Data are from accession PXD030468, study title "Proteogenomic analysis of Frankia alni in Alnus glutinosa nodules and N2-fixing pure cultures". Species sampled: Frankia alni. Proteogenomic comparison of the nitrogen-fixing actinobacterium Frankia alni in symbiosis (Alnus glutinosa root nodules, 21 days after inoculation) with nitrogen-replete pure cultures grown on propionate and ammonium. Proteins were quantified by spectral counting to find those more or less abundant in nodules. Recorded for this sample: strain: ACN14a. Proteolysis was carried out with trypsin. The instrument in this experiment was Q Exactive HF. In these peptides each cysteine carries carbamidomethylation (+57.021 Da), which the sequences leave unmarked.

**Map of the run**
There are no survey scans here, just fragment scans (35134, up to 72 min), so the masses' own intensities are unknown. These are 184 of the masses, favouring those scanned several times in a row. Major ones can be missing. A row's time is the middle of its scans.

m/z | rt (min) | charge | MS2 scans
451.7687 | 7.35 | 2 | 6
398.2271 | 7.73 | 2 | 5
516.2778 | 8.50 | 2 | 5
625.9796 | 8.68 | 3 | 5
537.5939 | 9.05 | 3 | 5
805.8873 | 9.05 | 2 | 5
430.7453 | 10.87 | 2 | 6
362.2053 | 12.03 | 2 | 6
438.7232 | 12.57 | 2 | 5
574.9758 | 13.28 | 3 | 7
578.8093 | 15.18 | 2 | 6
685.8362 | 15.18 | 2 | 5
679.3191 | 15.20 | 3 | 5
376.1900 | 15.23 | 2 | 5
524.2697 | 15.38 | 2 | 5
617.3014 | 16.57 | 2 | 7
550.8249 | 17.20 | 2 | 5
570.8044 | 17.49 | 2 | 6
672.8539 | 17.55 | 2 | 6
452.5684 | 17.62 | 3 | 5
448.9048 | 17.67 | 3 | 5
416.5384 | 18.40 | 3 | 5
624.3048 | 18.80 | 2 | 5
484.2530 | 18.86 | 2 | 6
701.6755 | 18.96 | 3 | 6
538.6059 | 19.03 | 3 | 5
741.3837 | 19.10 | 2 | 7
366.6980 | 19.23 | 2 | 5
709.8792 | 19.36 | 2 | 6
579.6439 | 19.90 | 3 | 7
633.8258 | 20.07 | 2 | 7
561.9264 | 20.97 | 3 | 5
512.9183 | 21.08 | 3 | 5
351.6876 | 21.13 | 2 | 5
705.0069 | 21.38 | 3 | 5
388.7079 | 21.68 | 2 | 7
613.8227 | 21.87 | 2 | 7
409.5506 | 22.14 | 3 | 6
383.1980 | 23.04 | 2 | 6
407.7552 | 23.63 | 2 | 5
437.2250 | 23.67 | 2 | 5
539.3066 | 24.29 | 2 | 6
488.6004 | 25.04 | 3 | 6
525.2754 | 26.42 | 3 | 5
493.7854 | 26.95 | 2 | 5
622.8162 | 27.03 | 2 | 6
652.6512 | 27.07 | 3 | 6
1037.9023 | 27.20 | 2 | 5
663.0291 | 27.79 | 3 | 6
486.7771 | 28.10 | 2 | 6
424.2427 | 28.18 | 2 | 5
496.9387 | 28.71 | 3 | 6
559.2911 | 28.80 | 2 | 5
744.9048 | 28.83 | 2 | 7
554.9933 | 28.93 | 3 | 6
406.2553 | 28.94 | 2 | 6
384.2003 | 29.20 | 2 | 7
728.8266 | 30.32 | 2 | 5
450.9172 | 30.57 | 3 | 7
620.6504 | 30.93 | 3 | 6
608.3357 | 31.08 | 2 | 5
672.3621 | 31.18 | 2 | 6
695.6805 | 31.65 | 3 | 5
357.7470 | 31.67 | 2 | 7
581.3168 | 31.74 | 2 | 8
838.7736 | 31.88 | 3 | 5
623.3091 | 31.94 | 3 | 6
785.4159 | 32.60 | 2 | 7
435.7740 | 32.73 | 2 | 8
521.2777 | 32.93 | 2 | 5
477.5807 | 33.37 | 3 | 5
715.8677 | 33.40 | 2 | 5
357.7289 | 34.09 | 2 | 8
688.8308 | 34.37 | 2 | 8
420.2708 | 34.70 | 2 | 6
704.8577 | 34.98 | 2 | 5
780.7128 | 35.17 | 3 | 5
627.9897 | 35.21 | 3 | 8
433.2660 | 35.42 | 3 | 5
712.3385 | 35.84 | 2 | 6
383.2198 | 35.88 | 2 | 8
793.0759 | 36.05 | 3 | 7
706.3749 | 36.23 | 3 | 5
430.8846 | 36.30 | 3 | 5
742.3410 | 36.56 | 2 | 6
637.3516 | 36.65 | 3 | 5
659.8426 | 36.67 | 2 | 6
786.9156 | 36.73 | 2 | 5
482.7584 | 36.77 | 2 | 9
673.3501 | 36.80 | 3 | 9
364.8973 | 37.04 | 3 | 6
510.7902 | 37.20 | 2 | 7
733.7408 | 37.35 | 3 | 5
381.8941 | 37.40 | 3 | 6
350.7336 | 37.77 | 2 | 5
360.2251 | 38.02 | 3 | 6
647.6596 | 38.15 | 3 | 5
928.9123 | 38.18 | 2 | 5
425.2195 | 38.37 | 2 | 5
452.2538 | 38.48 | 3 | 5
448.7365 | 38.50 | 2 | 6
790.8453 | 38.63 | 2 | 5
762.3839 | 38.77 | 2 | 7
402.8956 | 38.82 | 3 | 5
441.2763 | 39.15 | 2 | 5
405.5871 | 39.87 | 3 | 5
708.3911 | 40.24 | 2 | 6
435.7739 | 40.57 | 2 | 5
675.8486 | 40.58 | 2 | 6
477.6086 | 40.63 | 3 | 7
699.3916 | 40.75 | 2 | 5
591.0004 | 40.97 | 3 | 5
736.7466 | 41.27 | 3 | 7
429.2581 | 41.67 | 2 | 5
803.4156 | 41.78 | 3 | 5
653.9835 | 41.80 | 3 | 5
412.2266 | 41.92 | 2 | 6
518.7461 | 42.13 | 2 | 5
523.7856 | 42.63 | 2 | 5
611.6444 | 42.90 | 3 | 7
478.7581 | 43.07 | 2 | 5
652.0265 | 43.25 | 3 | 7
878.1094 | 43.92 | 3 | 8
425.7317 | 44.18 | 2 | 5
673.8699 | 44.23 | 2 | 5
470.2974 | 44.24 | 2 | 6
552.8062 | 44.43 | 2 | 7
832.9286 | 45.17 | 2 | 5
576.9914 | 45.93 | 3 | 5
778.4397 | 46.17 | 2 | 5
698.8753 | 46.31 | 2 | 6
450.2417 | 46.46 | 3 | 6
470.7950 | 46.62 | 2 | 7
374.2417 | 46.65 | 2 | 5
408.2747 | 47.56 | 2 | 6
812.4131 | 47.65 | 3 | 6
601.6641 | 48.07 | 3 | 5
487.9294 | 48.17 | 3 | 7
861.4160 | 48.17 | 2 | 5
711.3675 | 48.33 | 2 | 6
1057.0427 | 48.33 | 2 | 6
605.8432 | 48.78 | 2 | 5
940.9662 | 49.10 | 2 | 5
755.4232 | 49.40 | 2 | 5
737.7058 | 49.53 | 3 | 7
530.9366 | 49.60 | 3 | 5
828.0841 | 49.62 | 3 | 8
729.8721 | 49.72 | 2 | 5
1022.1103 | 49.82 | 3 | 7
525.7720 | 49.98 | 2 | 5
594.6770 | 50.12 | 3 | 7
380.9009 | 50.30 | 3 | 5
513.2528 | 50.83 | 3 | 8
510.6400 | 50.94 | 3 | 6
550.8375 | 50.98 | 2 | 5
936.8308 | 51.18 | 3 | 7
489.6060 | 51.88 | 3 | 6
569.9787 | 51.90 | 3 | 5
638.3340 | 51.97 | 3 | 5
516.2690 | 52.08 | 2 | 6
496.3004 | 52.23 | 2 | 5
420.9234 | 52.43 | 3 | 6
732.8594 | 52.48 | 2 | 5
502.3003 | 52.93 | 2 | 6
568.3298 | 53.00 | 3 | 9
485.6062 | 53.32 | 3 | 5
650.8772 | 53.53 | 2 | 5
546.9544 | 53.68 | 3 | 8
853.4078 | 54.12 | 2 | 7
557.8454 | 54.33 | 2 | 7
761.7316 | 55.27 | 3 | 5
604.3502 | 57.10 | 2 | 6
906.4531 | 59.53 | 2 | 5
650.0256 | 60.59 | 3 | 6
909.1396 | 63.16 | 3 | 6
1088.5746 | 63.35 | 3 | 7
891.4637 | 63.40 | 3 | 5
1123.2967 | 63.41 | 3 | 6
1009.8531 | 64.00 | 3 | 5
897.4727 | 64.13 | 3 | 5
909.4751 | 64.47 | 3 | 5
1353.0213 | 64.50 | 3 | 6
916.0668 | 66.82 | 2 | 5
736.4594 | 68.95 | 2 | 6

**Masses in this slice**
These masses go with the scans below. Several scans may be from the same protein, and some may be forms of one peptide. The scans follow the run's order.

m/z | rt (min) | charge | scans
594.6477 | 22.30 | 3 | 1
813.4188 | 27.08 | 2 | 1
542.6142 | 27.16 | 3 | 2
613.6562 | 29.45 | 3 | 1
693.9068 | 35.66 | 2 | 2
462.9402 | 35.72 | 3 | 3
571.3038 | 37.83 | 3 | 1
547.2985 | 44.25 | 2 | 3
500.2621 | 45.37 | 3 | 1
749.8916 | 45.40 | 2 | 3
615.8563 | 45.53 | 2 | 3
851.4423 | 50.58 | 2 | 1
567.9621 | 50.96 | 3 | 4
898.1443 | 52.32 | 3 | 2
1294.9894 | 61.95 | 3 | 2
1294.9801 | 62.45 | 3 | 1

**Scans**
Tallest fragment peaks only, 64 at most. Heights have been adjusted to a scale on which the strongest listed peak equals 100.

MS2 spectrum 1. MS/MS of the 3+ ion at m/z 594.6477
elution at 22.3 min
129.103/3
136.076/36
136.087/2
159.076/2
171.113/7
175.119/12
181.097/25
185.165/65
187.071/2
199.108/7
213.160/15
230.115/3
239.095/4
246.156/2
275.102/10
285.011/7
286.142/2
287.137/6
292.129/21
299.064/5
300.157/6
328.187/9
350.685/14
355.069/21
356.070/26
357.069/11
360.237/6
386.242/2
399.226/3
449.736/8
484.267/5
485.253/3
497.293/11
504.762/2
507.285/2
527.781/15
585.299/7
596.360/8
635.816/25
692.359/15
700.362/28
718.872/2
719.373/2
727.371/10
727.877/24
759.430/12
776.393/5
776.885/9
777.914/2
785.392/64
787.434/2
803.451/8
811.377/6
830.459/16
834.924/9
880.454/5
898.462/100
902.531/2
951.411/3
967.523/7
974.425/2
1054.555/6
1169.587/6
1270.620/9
Ions assigned: y1 +R 175.119 | y3 +GK 360.237 | y4 +H 497.293 | y5 +V 596.360 | y6 +Y 759.430 | y7 +A 830.459 | y8 +H 967.523 | y8^2+ 484.267 | y9 +S 1054.555 | y9^2+ 527.781 | y10 +D 1169.587 | y10^2+ 585.299 | y11 +T 1270.620 | y11^2+ 635.816 | y12^2+ +I 692.359 | y13^2+ +A 727.877 | y14^2+ +D 785.392 | y15^2+ +V 834.924 | b2 +LV 213.160 | b3 +D 328.187 | b4 +A 399.226 | y13-H2O^2+ 718.872 | y13-NH3^2+ 719.373 | y14-H2O^2+ 776.393 | y14-NH3^2+ 776.885 | a2 185.165 | internal DA-CO 159.076 | internal DA 187.071 | internal VDA 286.142 | internal DAI 300.157 | imm Y 136.076
Rank 1: LVDAITDSHAYVHGKR
Conf.: 99%
Alternatives: none

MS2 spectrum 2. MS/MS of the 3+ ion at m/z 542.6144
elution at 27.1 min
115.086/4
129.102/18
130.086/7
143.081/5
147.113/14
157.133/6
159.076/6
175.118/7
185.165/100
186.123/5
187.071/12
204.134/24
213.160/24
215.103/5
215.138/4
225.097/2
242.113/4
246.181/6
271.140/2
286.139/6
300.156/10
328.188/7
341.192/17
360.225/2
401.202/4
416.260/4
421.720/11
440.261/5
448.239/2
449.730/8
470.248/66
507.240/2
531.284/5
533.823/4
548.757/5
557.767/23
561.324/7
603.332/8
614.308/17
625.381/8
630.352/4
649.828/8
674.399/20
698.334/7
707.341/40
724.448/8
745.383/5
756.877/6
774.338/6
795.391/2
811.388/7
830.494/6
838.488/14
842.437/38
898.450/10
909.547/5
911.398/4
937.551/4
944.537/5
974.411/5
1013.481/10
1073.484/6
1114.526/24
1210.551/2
Relative to scan 1, this peptide measures about 156.10 Da lighter. Shared peaks include scan 1's b2 and b3. Moved by the same mass, divided by the ion's charge: scan 1's y3 to 204.134 (y2 here), y4 to 341.192 (y3 here), y5 to 440.261 (y4 here), y9 to 898.450 (y8 here), y9^2+ to 449.730 (y8^2+ here).
Ions assigned: y1 +K 147.113 | y2 +G 204.134 | y3 +H 341.192 | y4 +V 440.261 | y8 898.450 | y8^2+ 449.730 | y9 +D 1013.481 | y9^2+ 507.240 | y10 +T 1114.526 | y10^2+ 557.767 | y11^2+ +I 614.308 | y12^2+ +A 649.828 | y13^2+ +D 707.341 | y14^2+ +V 756.877 | b2 +LV 213.160 | b3 +D 328.188 | y1-H2O 129.102 | y1-NH3 130.086 | y2-H2O 186.123 | y10-H2O^2+ 548.757 | y13-H2O^2+ 698.334 | a2 185.165 | internal DA-CO 159.076 | internal DA 187.071 | internal VD 215.103 | internal IT 215.138 | internal SH 225.097 | internal VDA 286.139 | internal DAI 300.156 | internal DAIT 401.202
Rank 1: LVDAITDSHAYVHGK
Conf.: 99%
Alternatives: none

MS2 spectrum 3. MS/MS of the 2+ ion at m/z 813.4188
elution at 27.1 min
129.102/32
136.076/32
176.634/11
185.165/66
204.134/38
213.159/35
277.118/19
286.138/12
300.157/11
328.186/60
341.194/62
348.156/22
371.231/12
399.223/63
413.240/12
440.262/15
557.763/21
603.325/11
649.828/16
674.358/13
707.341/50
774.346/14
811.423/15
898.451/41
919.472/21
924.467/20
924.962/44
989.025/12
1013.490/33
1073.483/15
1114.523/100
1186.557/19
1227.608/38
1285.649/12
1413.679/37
The same neutral mass as scan 2, in a different charge state and at about the same time. Recurring here: scan 2's y3, y4, y8, y9, y10, y10^2+, y12^2+ and y13^2+.
Ions assigned: y2 +GK 204.134 | y3 +H 341.194 | y4 +V 440.262 | y5 +Y 603.325 | y6 +A 674.358 | y7 +H 811.423 | y8 +S 898.451 | y9 +D 1013.490 | y10 +T 1114.523 | y10^2+ 557.763 | y11 +I 1227.608 | y12^2+ +A 649.828 | y13 +D 1413.679 | y13^2+ 707.341 | b2 +LV 213.159 | b3 +D 328.186 | b4 +A 399.223 | b11 1186.557 | b12 +V 1285.649 | y1-H2O 129.102 | a2 185.165 | a4 371.231 | internal VDA 286.138 | internal DAI 300.157 | imm Y 136.076
Rank 1: LVDAITDSHAYVHGK
Conf.: 99%
Alternatives: none

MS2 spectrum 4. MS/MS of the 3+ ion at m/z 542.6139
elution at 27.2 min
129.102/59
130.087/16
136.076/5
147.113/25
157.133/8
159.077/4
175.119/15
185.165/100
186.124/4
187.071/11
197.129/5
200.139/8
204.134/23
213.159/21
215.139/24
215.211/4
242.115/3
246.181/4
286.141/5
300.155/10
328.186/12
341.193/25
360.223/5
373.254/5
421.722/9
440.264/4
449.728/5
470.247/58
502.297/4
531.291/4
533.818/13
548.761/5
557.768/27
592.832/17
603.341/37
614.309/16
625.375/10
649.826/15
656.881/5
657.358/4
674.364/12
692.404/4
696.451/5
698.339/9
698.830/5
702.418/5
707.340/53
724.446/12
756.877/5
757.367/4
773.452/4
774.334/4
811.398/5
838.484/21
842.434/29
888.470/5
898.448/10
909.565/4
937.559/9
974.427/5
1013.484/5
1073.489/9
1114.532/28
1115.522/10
Same precursor as scan 2 and at about the same time. The peaks in common include scan 2's y8^2+, y9, y10, y10^2+, y11^2+, y12^2+, y13^2+ and y14^2+.
Ions assigned: y1 +K 147.113 | y2 +G 204.134 | y3 +H 341.193 | y4 +V 440.264 | y6 +AY 674.364 | y8 +SH 898.448 | y8^2+ 449.728 | y9 +D 1013.484 | y10 +T 1114.532 | y10^2+ 557.768 | y11^2+ +I 614.309 | y12^2+ +A 649.826 | y13^2+ +D 707.340 | y14^2+ +V 756.877 | b2 +LV 213.159 | b3 +D 328.186 | y1-H2O 129.102 | y1-NH3 130.087 | y2-H2O 186.124 | y10-H2O^2+ 548.761 | y13-H2O^2+ 698.339 | y13-NH3^2+ 698.830 | a2 185.165 | internal DA-CO 159.077 | internal DA 187.071 | internal IT-H2O 197.129 | internal IT 215.139 | internal VDA 286.141 | internal DAI 300.155 | imm Y 136.076
Rank 1: LVDAITDSHAYVHGK
Conf.: 99%
Alternatives: none

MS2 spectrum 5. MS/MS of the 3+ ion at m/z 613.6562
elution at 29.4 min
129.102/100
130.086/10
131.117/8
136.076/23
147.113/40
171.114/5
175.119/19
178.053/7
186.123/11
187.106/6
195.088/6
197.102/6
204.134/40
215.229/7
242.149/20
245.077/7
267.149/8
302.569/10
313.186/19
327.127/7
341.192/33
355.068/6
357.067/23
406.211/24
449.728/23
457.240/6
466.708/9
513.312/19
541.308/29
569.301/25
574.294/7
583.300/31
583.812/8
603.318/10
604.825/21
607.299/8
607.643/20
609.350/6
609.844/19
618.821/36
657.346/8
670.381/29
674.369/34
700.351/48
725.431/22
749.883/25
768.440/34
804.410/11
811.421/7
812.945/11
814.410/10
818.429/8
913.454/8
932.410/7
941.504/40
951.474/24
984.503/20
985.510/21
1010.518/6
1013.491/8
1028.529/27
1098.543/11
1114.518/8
Relative to scan 3, the neutral mass is about 213.12 Da heavier. The peaks in common include scan 3's y2, y3, y5, y6, y7, y9 and y10. Moved by the same mass: scan 3's b3 to 541.308 (b5 here).
Ions assigned: y1 +K 147.113 | y2 +G 204.134 | y3 +H 341.192 | y5 +YV 603.318 | y6 +A 674.369 | y7 +H 811.421 | y7^2+ 406.211 | y8^2+ +S 449.728 | y9 +D 1013.491 | y10 +T 1114.518 | b5 541.308 | b7 +AI 725.431 | b9 +TD 941.504 | b10 +S 1028.529 | b11^2+ +H 583.300 | b12^2+ +A 618.821 | b13^2+ +Y 700.351 | b14^2+ +V 749.883 | b15^2+ +H 818.429 | y1-H2O 129.102 | y1-NH3 130.086 | y2-H2O 186.123 | y2-NH3 187.106 | y6-NH3 657.346 | y15-H2O^2+ 804.410 | b2-NH3 197.102 | b10-H2O 1010.518 | b11-H2O^2+ 574.294 | a5 513.312 | precursor-H2O^3+ 607.643 | internal HG 195.088 | imm Y 136.076
Rank 1: GRLVDAITDSHAYVHGK
Conf.: 99%
Alternatives: none

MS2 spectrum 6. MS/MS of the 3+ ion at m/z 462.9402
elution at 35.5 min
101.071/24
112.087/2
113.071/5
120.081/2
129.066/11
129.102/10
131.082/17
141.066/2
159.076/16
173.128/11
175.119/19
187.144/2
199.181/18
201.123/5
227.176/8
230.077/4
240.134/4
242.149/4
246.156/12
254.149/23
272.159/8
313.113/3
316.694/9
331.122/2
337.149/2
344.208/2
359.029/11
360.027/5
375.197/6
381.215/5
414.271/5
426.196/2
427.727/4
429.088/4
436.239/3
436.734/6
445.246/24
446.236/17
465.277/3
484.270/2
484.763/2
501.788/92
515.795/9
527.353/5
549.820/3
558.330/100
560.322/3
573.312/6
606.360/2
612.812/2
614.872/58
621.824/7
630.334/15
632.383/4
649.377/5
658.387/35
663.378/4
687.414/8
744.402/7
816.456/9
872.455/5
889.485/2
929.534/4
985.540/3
Ions assigned: y1 +R 175.119 | y5 632.383 | y5^2+ 316.694 | y6^2+ +E 381.215 | y7 +Q 889.485 | y7^2+ 445.246 | y8^2+ +L 501.788 | y9^2+ +L 558.330 | y10^2+ +L 614.872 | y11^2+ +S 658.387 | b2 +AS 159.076 | b3 +L 272.159 | y6-NH3 744.402 | y7-NH3 872.455 | y7-H2O^2+ 436.239 | y7-NH3^2+ 436.734 | y8-NH3 985.540 | y9-NH3^2+ 549.820 | y10-NH3^2+ 606.360 | y11-H2O^2+ 649.377 | b2-H2O 141.066 | b3-H2O 254.149 | a2 131.082 | internal SL-CO 173.128 | internal LL-CO 199.181 | internal SL 201.123 | internal LL 227.176 | internal LQ 242.149 | imm Q 101.071 | imm R-NH3 112.087
Rank 1: ASLLLQESTLRR
Conf.: 99%
Alternatives: none
Probably co-isolated: GANDTLEKIAEAR (3+, m/z 463.24): b2 129.066 | y2 246.156 | y3 375.197 | y4 446.236 | y6 687.414 | y7 816.456 | y8 929.534

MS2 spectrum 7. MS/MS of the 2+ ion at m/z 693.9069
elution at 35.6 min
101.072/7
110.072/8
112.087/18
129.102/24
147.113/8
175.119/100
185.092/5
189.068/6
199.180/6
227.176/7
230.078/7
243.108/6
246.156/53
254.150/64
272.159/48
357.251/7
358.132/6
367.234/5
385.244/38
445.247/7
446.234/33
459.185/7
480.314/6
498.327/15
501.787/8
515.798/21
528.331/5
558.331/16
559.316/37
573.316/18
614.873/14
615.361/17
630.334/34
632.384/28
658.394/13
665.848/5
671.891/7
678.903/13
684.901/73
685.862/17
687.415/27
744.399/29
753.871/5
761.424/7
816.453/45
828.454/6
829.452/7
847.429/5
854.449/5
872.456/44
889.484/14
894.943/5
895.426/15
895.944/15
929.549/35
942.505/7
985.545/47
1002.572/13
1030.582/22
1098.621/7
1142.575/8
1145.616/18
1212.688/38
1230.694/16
The same neutral mass as scan 6, at another charge and at about the same time. Shared peaks include that scan's y1, y5, y7, y7^2+, y8^2+, y9^2+, y10^2+ and y11^2+.
Ions assigned: y1 +R 175.119 | y5 632.384 | y6 +E 761.424 | y7 +Q 889.484 | y7^2+ 445.247 | y8 +L 1002.572 | y8^2+ 501.787 | y9^2+ +L 558.331 | y10^2+ +L 614.873 | y11^2+ +S 658.394 | b3 +ASL 272.159 | b4 +L 385.244 | b5 +L 498.327 | b11 1212.688 | y4-NH3 528.331 | y5-NH3 615.361 | y6-NH3 744.399 | y7-NH3 872.456 | y8-NH3 985.545 | y9-NH3 1098.621 | b3-H2O 254.150 | b4-H2O 367.234 | b5-H2O 480.314 | a4 357.251 | precursor-H2O^2+ 684.901 | internal LL-CO 199.180 | internal LL 227.176 | imm Q 101.072 | imm R-NH3 112.087
Rank 1: ASLLLQESTLRR
Conf.: 99%
Alternatives: none
Probably co-isolated: GANDTLEKIAEAR (2+, m/z 694.36): b3 243.108 | y2 246.156 | y4 446.234 | b5 459.185 | y5 559.316 | y6 687.415 | y7 816.453 | y9 1030.582 | b11 1142.575 | y10 1145.616

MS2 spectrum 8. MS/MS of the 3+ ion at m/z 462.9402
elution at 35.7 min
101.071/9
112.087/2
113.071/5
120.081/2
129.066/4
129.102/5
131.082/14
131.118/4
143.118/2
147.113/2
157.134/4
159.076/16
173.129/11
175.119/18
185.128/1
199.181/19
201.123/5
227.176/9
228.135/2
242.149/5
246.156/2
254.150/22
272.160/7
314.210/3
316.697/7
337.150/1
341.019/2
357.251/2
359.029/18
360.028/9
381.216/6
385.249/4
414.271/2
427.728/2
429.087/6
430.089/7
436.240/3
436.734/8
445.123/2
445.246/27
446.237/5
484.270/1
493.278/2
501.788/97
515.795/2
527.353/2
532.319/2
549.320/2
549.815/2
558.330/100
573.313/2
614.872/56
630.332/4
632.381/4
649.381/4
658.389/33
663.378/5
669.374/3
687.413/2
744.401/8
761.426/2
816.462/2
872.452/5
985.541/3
The same precursor as scan 6 and at about the same time. Shared peaks include scan 6's y5, y5^2+, y6^2+, y7^2+, y8^2+, y9^2+, y10^2+ and y11^2+.
Ions assigned: y1 +R 175.119 | y5 632.381 | y5^2+ 316.697 | y6 +E 761.426 | y6^2+ 381.216 | y7^2+ +Q 445.246 | y8^2+ +L 501.788 | y9^2+ +L 558.330 | y10^2+ +L 614.872 | y11^2+ +S 658.389 | b2 +AS 159.076 | b3 +L 272.160 | b4 +L 385.249 | y6-NH3 744.401 | y7-NH3 872.452 | y7-H2O^2+ 436.240 | y7-NH3^2+ 436.734 | y8-NH3 985.541 | y8-NH3^2+ 493.278 | y9-H2O^2+ 549.320 | y9-NH3^2+ 549.815 | y11-H2O^2+ 649.381 | b3-H2O 254.150 | a2 131.082 | a4 357.251 | internal SL-CO 173.129 | internal LL-CO 199.181 | internal SL 201.123 | internal LL 227.176 | internal LQ 242.149 | internal SLL 314.210 | imm Q 101.071 | imm R-NH3 112.087
Rank 1: ASLLLQESTLRR
Conf.: 99%
Alternatives: none

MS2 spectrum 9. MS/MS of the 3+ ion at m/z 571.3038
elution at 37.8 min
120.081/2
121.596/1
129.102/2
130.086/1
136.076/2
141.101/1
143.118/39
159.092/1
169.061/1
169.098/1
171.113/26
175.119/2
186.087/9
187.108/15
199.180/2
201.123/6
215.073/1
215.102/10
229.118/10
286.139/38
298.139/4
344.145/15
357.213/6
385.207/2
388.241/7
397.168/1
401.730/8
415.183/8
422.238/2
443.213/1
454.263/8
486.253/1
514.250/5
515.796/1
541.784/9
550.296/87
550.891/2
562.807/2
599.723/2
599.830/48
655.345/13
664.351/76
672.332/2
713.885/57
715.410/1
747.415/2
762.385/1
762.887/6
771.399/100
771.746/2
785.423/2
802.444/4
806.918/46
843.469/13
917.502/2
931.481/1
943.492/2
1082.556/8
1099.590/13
Ions assigned: y1 +R 175.119 | y3 +RG 388.241 | y7^2+ 401.730 | y10 +PAE 1099.590 | y10^2+ 550.296 | y11^2+ +V 599.830 | y12^2+ +E 664.351 | y13^2+ +V 713.885 | y14^2+ +D 771.399 | y15^2+ +A 806.918 | b2 +VA 171.113 | b3 +D 286.139 | b4 +V 385.207 | b5 +E 514.250 | y7-NH3 785.423 | y10-NH3 1082.556 | y10-NH3^2+ 541.784 | y12-H2O^2+ 655.345 | y14-NH3^2+ 762.887 | a2 143.118 | a4 357.213 | a5 486.253 | internal PA-CO 141.101 | internal PA 169.098 | internal DV-CO 187.108 | internal VE-CO 201.123 | internal DV 215.102 | internal VE 229.118 | internal PAE 298.139 | internal DVE 344.145 | internal ADVE 415.183 | internal DVEV 443.213
Rank 1: VADVEVPAELTAERGR
Conf.: 99%
Alternatives: none

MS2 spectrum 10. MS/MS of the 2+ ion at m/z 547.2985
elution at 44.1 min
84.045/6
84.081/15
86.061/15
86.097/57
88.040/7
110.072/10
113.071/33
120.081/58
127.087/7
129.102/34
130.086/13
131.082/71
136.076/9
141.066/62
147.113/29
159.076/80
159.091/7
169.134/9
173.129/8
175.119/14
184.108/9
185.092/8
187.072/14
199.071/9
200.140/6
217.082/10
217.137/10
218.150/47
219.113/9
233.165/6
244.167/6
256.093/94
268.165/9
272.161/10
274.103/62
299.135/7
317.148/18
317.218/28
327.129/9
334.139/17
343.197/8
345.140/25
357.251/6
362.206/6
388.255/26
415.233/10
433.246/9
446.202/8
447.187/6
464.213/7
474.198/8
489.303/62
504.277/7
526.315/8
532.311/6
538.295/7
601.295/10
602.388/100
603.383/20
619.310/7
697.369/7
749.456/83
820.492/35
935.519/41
Ions assigned: y1 +K 147.113 | y2 +A 218.150 | y3 +V 317.218 | y4 +A 388.255 | y5 +T 489.303 | y6 +L 602.388 | y7 +F 749.456 | y8 +A 820.492 | y9 +D 935.519 | b2 +GT 159.076 | b3 +D 274.103 | b4 +A 345.140 | y1-H2O 129.102 | y1-NH3 130.086 | y2-H2O 200.140 | b2-H2O 141.066 | b3-H2O 256.093 | b4-H2O 327.129 | b5-H2O 474.198 | a2 131.082 | a4 317.148 | precursor-H2O^2+ 538.295 | internal DA 187.072 | internal TD-H2O 199.071 | internal TD 217.082 | internal AF 219.113 | internal TAV 272.161 | internal DAF 334.139 | internal TAVA 343.197 | internal FLT 362.206 | internal AFLT 433.246 | imm K-NH3 84.081 | imm L/I 86.097 | imm D 88.040 | imm F 120.081
Rank 1: GTDAFLTAVAK
Conf.: 99%
Alternatives: none

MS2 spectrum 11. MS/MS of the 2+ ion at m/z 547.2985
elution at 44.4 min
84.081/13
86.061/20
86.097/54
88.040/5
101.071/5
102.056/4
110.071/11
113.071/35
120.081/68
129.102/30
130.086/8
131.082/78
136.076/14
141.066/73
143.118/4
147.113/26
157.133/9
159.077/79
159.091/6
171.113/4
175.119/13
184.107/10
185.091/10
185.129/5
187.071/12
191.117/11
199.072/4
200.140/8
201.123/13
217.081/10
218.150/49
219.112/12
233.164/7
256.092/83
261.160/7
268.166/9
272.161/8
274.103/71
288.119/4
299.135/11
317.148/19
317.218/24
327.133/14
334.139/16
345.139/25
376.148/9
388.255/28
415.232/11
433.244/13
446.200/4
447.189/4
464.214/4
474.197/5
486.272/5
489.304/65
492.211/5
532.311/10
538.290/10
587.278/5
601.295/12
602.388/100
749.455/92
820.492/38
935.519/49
The same precursor as scan 10 and at about the same time. Shared peaks include that scan's y2, y3, y4, y5, y6, y7, y8 and y9.
Ions assigned: y1 +K 147.113 | y2 +A 218.150 | y3 +V 317.218 | y4 +A 388.255 | y5 +T 489.304 | y6 +L 602.388 | y7 +F 749.455 | y8 +A 820.492 | y9 +D 935.519 | b2 +GT 159.077 | b3 +D 274.103 | b4 +A 345.139 | b5 +F 492.211 | y1-H2O 129.102 | y1-NH3 130.086 | y2-H2O 200.140 | y2-NH3 201.123 | b2-H2O 141.066 | b3-H2O 256.092 | b4-H2O 327.133 | b5-H2O 474.197 | b6-H2O 587.278 | a2 131.082 | a4 317.148 | a5 464.214 | precursor-H2O^2+ 538.290 | internal AV-CO 143.118 | internal AV 171.113 | internal DA 187.071 | internal AF-CO 191.117 | internal TD-H2O 199.072 | internal TD 217.081 | internal AF 219.112 | internal FL-CO 233.164 | internal FL 261.160 | internal TAV 272.161 | internal TDA 288.119 | internal DAF 334.139 | internal AFLT 433.244 | imm K-NH3 84.081 | imm L/I 86.097 | imm D 88.040 | imm F 120.081
Rank 1: GTDAFLTAVAK
Conf.: 99%
Alternatives: none

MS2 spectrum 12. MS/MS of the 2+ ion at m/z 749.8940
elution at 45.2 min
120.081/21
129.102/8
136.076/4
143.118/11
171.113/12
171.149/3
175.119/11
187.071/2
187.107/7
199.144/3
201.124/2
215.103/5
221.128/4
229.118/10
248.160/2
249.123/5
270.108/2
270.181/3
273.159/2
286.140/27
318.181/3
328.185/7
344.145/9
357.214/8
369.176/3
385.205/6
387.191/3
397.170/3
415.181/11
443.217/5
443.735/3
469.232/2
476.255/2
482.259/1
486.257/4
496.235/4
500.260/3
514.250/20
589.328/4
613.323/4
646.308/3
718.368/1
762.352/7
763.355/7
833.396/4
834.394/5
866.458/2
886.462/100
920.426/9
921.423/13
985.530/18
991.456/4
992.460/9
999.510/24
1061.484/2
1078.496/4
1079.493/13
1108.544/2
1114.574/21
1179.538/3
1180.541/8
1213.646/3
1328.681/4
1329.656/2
Relative to scan 9, the neutral mass is about 213.12 Da lighter. The peaks in common include that scan's b2, b3, b4, b5 and y1. Shifted by that mass, divided by the ion's charge: scan 9's y10 to 886.462 (y8 here), y10^2+ to 443.735 (y8^2+ here).
Ions assigned: y1 +R 175.119 | y5 589.328 | y6 +E 718.368 | y8 +PA 886.462 | y8^2+ 443.735 | y9 +V 985.530 | y10 +E 1114.574 | y11 +V 1213.646 | b2 +VA 171.113 | b3 +D 286.140 | b4 +V 385.205 | b5 +E 514.250 | b6 +V 613.323 | b5-H2O 496.235 | a2 143.118 | a4 357.214 | a5 486.257 | internal AD 187.071 | internal DV-CO 187.107 | internal VE-CO 201.124 | internal DV 215.103 | internal VE 229.118 | internal VEV 328.185 | internal DVE 344.145 | internal ADVE 415.181 | internal DVEV 443.217
Rank 1: VADVEVPAELTAER
Conf.: 99%
Alternatives: none

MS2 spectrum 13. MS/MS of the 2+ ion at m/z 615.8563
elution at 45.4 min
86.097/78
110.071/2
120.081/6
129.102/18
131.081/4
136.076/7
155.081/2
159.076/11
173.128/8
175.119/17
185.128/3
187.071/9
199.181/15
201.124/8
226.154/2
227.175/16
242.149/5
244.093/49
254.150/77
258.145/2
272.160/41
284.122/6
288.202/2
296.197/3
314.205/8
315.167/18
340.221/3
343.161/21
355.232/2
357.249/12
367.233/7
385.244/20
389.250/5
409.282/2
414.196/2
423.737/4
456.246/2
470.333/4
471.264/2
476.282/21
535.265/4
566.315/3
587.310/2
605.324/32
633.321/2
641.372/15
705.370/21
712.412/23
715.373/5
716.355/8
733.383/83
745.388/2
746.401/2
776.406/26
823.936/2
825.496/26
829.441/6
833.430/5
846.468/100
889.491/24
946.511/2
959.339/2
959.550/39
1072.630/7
Compared with scan 6, this peptide measures about 156.10 Da lighter. Shared peaks include that scan's b2, b3 and y1. Moved by the same mass, divided by the ion's charge: scan 6's y5 to 476.282 (y4 here), y7 to 733.383 (y6 here), y8^2+ to 423.737 (y7^2+ here).
Ions assigned: y1 +R 175.119 | y2 +L 288.202 | y3 +T 389.250 | y4 +S 476.282 | y5 +E 605.324 | y6 +Q 733.383 | y7 +L 846.468 | y7^2+ 423.737 | y8 +L 959.550 | y9 +L 1072.630 | b2 +AS 159.076 | b3 +L 272.160 | b4 +L 385.244 | y5-H2O 587.310 | y6-H2O 715.373 | y6-NH3 716.355 | y7-NH3 829.441 | b3-H2O 254.150 | b4-H2O 367.233 | a2 131.081 | a4 357.249 | internal SL-CO 173.128 | internal LL-CO 199.181 | internal SL 201.124 | internal LL 227.175 | internal LQ 242.149 | internal SLL-H2O 296.197 | internal SLL 314.205 | internal LLQ 355.232 | imm L/I 86.097
Rank 1: ASLLLQESTLR
Conf.: 99%
Alternatives: none

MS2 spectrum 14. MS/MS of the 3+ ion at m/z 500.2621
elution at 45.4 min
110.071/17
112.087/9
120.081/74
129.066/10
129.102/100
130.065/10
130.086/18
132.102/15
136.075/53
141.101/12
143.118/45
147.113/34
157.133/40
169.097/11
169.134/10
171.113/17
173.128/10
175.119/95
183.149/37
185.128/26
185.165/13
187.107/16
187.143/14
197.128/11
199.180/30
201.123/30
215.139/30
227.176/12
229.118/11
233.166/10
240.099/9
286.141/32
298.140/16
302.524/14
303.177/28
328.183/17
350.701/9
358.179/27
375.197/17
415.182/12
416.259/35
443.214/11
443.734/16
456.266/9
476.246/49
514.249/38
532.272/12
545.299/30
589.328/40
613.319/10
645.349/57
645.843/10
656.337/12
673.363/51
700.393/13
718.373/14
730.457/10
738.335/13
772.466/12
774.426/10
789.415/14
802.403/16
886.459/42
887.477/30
The same neutral mass as scan 12, in a different charge state and at about the same time. The peaks in common include scan 12's b3, b5, b6, y1, y5, y6, y8 and y8^2+.
Ions assigned: y1 +R 175.119 | y3 +AE 375.197 | y4 +T 476.246 | y5 +L 589.328 | y6 +E 718.373 | y7 +A 789.415 | y8 +P 886.459 | y8^2+ 443.734 | b2 +VA 171.113 | b3 +D 286.141 | b5 +VE 514.249 | b6 +V 613.319 | a2 143.118 | internal PAE 298.140 | internal ADVE 415.182 | internal DVEV 443.214 | imm R-NH3 112.087
Rank 1: VADVEVPAELTAER
Conf.: 99%
Alternatives: none

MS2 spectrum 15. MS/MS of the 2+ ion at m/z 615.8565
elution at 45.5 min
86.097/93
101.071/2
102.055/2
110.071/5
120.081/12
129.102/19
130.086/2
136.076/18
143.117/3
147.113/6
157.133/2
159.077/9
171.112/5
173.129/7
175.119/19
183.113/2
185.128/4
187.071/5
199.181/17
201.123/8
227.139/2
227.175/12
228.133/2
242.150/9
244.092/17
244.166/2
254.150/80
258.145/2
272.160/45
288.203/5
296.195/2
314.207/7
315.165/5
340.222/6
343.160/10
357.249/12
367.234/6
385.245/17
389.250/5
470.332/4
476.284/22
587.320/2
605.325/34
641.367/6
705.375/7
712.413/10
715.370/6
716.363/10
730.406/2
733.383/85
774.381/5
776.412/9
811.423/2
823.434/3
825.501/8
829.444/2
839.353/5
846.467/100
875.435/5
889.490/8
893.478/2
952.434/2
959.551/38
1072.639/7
Same precursor as scan 13 and at about the same time. Recurring here: that scan's y2, y3, y4, y5, y6, y7, y8 and y9.
Ions assigned: y1 +R 175.119 | y2 +L 288.203 | y3 +T 389.250 | y4 +S 476.284 | y5 +E 605.325 | y6 +Q 733.383 | y7 +L 846.467 | y8 +L 959.551 | y9 +L 1072.639 | b2 +AS 159.077 | b3 +L 272.160 | b4 +L 385.245 | y5-H2O 587.320 | y6-H2O 715.370 | y6-NH3 716.363 | y7-NH3 829.444 | b3-H2O 254.150 | b4-H2O 367.234 | a3 244.166 | a4 357.249 | internal SL-CO 173.129 | internal SL-H2O 183.113 | internal LL-CO 199.181 | internal SL 201.123 | internal LL 227.175 | internal LQ 242.150 | internal SLL-H2O 296.195 | internal SLL 314.207 | imm L/I 86.097 | imm Q 101.071 | imm E 102.055
Rank 1: ASLLLQESTLR
Conf.: 99%
Alternatives: none

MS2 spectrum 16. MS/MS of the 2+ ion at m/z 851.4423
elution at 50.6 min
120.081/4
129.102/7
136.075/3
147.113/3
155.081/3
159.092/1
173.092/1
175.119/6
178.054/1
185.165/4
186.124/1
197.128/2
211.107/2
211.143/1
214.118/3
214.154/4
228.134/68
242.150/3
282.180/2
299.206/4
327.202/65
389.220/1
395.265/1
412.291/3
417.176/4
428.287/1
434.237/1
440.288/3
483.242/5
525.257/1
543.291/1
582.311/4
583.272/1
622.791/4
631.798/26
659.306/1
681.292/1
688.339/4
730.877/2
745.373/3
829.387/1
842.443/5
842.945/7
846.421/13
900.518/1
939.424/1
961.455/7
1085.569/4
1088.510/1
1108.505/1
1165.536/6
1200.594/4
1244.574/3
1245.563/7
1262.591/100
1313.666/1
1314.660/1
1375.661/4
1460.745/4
Ions assigned: y1 +R 175.119 | y4 +GNH 483.242 | y5 +V 582.311 | y6 +Y 745.373 | y7 +T 846.421 | y8 +D 961.455 | y9 +F 1108.505 | y10 +G 1165.536 | y10^2+ 583.272 | y11 +P 1262.591 | y11^2+ 631.798 | y12^2+ +I 688.339 | b2 +LN 228.134 | b3 +V 327.202 | b4 +I 440.288 | y7-NH3 829.387 | y11-H2O 1244.574 | y11-NH3 1245.563 | y11-H2O^2+ 622.791 | b2-NH3 211.107 | a3 299.206 | a4 412.291 | internal PG 155.081 | internal NV-CO 186.124 | internal IP 211.143 | internal NV 214.118 | internal PGFD 417.176 | internal PGFDTY 681.292 | imm F 120.081 | imm Y 136.075
Rank 1: LNVIPGFDTYVGNHR
Conf.: 99%
Alternatives: none

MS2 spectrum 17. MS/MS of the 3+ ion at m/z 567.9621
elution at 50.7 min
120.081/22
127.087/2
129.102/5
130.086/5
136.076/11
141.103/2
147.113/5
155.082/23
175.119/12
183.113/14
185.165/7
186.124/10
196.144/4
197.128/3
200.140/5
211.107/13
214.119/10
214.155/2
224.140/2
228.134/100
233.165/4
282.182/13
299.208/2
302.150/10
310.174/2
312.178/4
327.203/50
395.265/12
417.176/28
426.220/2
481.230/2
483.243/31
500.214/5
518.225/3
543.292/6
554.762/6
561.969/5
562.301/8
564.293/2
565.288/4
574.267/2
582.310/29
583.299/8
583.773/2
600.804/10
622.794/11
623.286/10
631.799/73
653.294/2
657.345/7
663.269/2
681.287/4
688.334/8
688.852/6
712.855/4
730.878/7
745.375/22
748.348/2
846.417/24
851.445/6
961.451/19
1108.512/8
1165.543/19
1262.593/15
The same neutral mass as scan 16, at another charge and at about the same time. Shared peaks include scan 16's y6, y7, y8, y9, y10, y11, y11^2+ and y12^2+.
Ions assigned: y1 +R 175.119 | y2 +H 312.178 | y3 +N 426.220 | y4 +G 483.243 | y5 +V 582.310 | y6 +Y 745.375 | y7 +T 846.417 | y8 +D 961.451 | y8^2+ 481.230 | y9 +F 1108.512 | y9^2+ 554.762 | y10 +G 1165.543 | y11 +P 1262.593 | y11^2+ 631.799 | y12^2+ +I 688.334 | b2 +LN 228.134 | b3 +V 327.203 | y5-NH3 565.288 | y10-H2O^2+ 574.267 | y11-H2O^2+ 622.794 | y11-NH3^2+ 623.286 | b2-NH3 211.107 | b3-NH3 310.174 | a2 200.140 | a3 299.208 | internal PG-CO 127.087 | internal PG 155.082 | internal NV-CO 186.124 | internal NV 214.119 | internal PGF 302.150 | internal PGFD 417.176 | internal PGFDT 518.225 | internal PGFDTY 681.287 | imm F 120.081 | imm Y 136.076
Rank 1: LNVIPGFDTYVGNHR
Conf.: 99%
Alternatives: none

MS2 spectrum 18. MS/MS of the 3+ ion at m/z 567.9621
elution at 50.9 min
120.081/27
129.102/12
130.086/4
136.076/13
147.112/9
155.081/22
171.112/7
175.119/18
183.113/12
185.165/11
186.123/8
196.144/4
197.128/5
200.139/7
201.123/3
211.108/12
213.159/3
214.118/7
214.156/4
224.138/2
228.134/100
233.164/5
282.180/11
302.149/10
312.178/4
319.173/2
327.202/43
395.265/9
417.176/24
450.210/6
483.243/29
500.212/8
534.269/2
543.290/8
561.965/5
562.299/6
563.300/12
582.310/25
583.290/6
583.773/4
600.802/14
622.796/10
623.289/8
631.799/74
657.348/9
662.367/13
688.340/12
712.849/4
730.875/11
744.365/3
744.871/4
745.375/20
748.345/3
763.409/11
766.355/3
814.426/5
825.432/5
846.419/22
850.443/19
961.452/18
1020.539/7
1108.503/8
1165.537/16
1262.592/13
Same precursor as scan 17 and at about the same time. Shared peaks include scan 17's y5, y6, y7, y8, y10, y11, y11^2+ and y12^2+.
Ions assigned: y1 +R 175.119 | y2 +H 312.178 | y4 +GN 483.243 | y5 +V 582.310 | y6 +Y 745.375 | y7 +T 846.419 | y8 +D 961.452 | y10 +GF 1165.537 | y11 +P 1262.592 | y11^2+ 631.799 | y12^2+ +I 688.340 | b2 +LN 228.134 | b3 +V 327.202 | y11-H2O^2+ 622.796 | y11-NH3^2+ 623.289 | b2-NH3 211.108 | a2 200.139 | internal PG 155.081 | internal VI-CO 185.165 | internal NV-CO 186.123 | internal VI 213.159 | internal NV 214.118 | internal PGF 302.149 | internal PGFD 417.176 | imm F 120.081 | imm Y 136.076
Rank 1: LNVIPGFDTYVGNHR
Conf.: 99%
Alternatives: none

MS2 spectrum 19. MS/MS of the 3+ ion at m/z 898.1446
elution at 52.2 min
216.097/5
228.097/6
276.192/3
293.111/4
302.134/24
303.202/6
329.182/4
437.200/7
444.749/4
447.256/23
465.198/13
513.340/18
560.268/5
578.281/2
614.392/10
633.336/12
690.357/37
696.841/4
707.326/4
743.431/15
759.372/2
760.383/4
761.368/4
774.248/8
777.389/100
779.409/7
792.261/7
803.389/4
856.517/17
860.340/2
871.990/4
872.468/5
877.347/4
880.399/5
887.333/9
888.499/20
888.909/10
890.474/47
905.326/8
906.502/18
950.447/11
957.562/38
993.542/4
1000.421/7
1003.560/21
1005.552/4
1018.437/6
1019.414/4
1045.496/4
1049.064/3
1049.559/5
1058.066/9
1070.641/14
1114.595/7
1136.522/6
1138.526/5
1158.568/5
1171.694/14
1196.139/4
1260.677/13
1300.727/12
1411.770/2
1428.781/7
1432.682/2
Ions assigned: y3 +GVK 303.202 | y5 +PL 513.340 | y6 +T 614.392 | y7 +E 743.431 | y8 +L 856.517 | y9 +T 957.562 | y10 +I 1070.641 | y11 +T 1171.694 | y12 +E 1300.727 | y13 +Q 1428.781 | y15^2+ +WK 871.990 | y17^2+ +KD 993.542 | y18^2+ +E 1058.066 | y19^2+ +I 1114.595 | y20^2+ +Y 1196.139 | y21^2+ +E 1260.677 | b3 +TAE 302.134 | b4 +Y 465.198 | b5 +I 578.281 | b6 +E 707.326 | b8 +KD 950.447 | b9 +W 1136.522 | b11^2+ +KQ 696.841 | b12^2+ +E 761.368 | y13-NH3 1411.770 | y18-H2O^2+ 1049.064 | y18-NH3^2+ 1049.559 | b5-H2O 560.268 | b13-NH3^2+ 803.389 | a4 437.200
Rank 1: TAEYIEKDWKQETITLETPLGVK
Conf.: 99%
Alternatives: none

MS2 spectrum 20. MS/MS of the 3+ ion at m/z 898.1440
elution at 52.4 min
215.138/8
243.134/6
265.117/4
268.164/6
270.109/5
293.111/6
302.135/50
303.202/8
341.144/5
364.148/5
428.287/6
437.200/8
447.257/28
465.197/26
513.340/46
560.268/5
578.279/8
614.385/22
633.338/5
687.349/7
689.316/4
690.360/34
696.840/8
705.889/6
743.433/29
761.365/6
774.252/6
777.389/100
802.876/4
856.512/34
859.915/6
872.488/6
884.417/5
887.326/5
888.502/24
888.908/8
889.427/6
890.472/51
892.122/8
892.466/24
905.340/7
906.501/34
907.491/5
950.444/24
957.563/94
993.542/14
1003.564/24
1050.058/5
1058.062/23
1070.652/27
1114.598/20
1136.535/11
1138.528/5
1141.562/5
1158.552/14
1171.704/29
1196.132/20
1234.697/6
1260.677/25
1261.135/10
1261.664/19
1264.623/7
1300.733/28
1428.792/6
Same precursor as scan 19 and at about the same time. Recurring here: that scan's y11, y12, y13, y17^2+, y18^2+, y19^2+, y20^2+ and y21^2+.
Ions assigned: y3 +GVK 303.202 | y5 +PL 513.340 | y6 +T 614.385 | y7 +E 743.433 | y8 +L 856.512 | y9 +T 957.563 | y10 +I 1070.652 | y11 +T 1171.704 | y12 +E 1300.733 | y13 +Q 1428.792 | y17^2+ 993.542 | y18^2+ +E 1058.062 | y19^2+ +I 1114.598 | y20^2+ +Y 1196.132 | y21^2+ +E 1260.677 | b3 +TAE 302.135 | b4 +Y 465.197 | b5 +I 578.279 | b8 +EKD 950.444 | b9 +W 1136.535 | b10 +K 1264.623 | b11^2+ +Q 696.840 | b12^2+ +E 761.365 | y13-H2O^2+ 705.889 | b5-H2O 560.268 | b6-H2O 689.316 | b13-H2O^2+ 802.876 | b14-NH3^2+ 859.915 | a4 437.200 | precursor-H2O^3+ 892.122 | precursor-NH3^3+ 892.466 | internal TI 215.138 | internal IE 243.134 | internal EY-CO 265.117 | internal PLG 268.164 | internal EY 293.111 | internal AEY 364.148
Rank 1: TAEYIEKDWKQETITLETPLGVK
Conf.: 99%
Alternatives: none

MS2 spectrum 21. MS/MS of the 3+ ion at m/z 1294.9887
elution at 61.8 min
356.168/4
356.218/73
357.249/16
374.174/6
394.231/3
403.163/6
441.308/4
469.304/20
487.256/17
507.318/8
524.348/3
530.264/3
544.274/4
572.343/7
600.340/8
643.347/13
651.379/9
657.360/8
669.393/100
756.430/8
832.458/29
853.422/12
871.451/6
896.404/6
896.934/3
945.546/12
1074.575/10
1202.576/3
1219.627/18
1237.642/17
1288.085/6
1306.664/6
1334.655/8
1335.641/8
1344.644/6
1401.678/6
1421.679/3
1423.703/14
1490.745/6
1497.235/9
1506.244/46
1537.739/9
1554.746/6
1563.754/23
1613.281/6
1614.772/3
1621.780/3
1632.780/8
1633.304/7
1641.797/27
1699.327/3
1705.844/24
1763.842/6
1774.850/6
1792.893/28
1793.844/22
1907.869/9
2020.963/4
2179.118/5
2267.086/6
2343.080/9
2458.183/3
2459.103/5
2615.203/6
Ions assigned: y3 +PLK 357.249 | y6 +GGT 572.343 | y7 +P 669.393 | y8 +Y 832.458 | y9 +L 945.546 | y10 +E 1074.575 | y11 +Y 1237.642 | y13 +GE 1423.703 | y14 +N 1537.739 | y16 +PA 1705.844 | y16^2+ 853.422 | y17 +S 1792.893 | y17^2+ 896.934 | y18 +D 1907.869 | y19 +L 2020.963 | y25^2+ 1288.085 | y26^2+ +L 1344.644 | y29^2+ +PLI 1506.244 | y30^2+ +D 1563.754 | y31^2+ +V 1613.281 | y32^2+ +G 1641.797 | y34^2+ +LM 1763.842 | b3 +ILE 356.218 | b4 +L 469.304 | b5 +M 600.340 | b6 +G 657.360 | b7 +V 756.430 | b8 +D 871.451 | y7-H2O 651.379 | y11-H2O 1219.627 | y17-H2O 1774.850 | y26-H2O^2+ 1335.641 | y29-H2O^2+ 1497.235 | y30-H2O^2+ 1554.746 | y32-H2O^2+ 1632.780 | y32-NH3^2+ 1633.304 | a4 441.308 | internal ELM 374.174 | internal MGVD 403.163 | internal LELM 487.256
Rank 1: ILELMGVDPLILGDHSSALDSPANGEYELYPGGTPLK with an M+1 precursor
Conf.: 99%
Alternatives: none

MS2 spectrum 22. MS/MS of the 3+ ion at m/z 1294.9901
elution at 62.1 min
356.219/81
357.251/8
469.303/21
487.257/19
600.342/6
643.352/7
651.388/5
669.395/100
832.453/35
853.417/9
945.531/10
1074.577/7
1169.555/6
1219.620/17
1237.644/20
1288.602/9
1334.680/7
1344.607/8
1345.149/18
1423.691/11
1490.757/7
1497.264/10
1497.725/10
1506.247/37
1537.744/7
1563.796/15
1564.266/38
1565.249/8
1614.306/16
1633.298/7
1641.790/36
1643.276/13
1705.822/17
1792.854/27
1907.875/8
Ions assigned: y3 +PLK 357.251 | y7 669.395 | y8 +Y 832.453 | y9 +L 945.531 | y10 +E 1074.577 | y11 +Y 1237.644 | y13 +GE 1423.691 | y14 +N 1537.744 | y16 +PA 1705.822 | y16^2+ 853.417 | y17 +S 1792.854 | y18 +D 1907.875 | y29^2+ 1506.247 | y30^2+ +D 1563.796 | y32^2+ +GV 1641.790 | b3 +ILE 356.219 | b4 +L 469.303 | b5 +M 600.342 | y7-H2O 651.388 | y11-H2O 1219.620 | y29-H2O^2+ 1497.264 | y29-NH3^2+ 1497.725 | y32-NH3^2+ 1633.298 | internal LELM 487.257
Rank 1: ILELMGVDPLILGDHSSALDSPANGEYELYPGGTPLK with an M+1 precursor
Conf.: 90%
Alternatives: none

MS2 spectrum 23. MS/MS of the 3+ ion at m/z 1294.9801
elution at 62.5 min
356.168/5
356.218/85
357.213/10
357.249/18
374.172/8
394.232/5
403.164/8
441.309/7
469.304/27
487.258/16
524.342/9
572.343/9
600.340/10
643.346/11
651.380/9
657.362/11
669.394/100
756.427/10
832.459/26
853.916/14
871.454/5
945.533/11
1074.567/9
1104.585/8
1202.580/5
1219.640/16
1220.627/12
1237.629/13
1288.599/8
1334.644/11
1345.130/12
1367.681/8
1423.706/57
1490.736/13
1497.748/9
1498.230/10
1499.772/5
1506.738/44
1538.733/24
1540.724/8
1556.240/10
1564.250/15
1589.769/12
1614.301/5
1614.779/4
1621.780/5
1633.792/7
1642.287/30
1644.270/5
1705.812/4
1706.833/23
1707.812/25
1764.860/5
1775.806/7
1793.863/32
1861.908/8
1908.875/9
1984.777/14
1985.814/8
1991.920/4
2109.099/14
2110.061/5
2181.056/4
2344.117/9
Ions assigned: y3 +PLK 357.249 | y6 +GGT 572.343 | y7 +P 669.394 | y8 +Y 832.459 | y9 +L 945.533 | y10 +E 1074.567 | y11 +Y 1237.629 | y13 +GE 1423.706 | y14 +N[+0.9840] 1538.733 | y16 +PA 1706.833 | y16^2+ 853.916 | y17 +S 1793.863 | y18 +D 1908.875 | y23^2+ 1202.580 | y25^2+ +GD 1288.599 | y26^2+ +L 1345.130 | y29^2+ +PLI 1506.738 | y30^2+ +D 1564.250 | y32^2+ +GV 1642.287 | y33^2+ +M 1707.812 | b3 +ILE 356.218 | b4 +L 469.304 | b5 +M 600.340 | b6 +G 657.362 | b7 +V 756.427 | b8 +D 871.454 | y7-H2O 651.380 | y11-H2O 1219.640 | y11-NH3 1220.627 | y29-H2O^2+ 1497.748 | y29-NH3^2+ 1498.230 | y32-NH3^2+ 1633.792 | a4 441.309 | internal ELM 374.172 | internal MGVD 403.164 | internal LELM 487.258
Rank 1: ILELMGVDPLILGDHSSALDSPAN[+0.9840]GEYELYPGGTPLK
Conf.: 99%
Alternatives: none

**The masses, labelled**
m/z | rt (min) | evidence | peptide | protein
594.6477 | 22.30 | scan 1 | LVDAITDSHAYVHGKR | nifK
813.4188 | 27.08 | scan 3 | LVDAITDSHAYVHGK | nifK
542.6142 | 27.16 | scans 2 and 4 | LVDAITDSHAYVHGK | nifK
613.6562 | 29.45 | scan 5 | GRLVDAITDSHAYVHGK | nifK
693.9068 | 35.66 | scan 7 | ASLLLQESTLRR | nifK
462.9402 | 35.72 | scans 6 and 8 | ASLLLQESTLRR | nifK
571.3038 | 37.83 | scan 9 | VADVEVPAELTAERGR | nifK
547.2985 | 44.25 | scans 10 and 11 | GTDAFLTAVAK | nifK
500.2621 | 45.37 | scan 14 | VADVEVPAELTAER | nifK
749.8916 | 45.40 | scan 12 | VADVEVPAELTAER | nifK
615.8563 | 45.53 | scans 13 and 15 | ASLLLQESTLR | nifK
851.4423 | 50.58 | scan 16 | LNVIPGFDTYVGNHR | nifK
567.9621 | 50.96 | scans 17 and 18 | LNVIPGFDTYVGNHR | nifK
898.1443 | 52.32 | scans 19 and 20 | TAEYIEKDWKQETITLETPLGVK | nifK
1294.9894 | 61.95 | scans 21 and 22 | ILELMGVDPLILGDHSSALDSPANGEYELYPGGTPLK with an M+1 precursor | nifK
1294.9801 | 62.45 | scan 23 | ILELMGVDPLILGDHSSALDSPAN[+0.9840]GEYELYPGGTPLK | nifK

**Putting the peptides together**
- Scans 1, 2, 3, 4, 5, 6, 7, 8, 9, 10, 11, 12, 13, 14, 15, 16, 17, 18, 19, 20, 21, 22 and 23: 11 peptides of Nitrogenase molybdenum-iron protein beta chain (nifK, Q0RAV6). These scans cover residues 233-247, 252-288 and 298-375 of its 520 residues.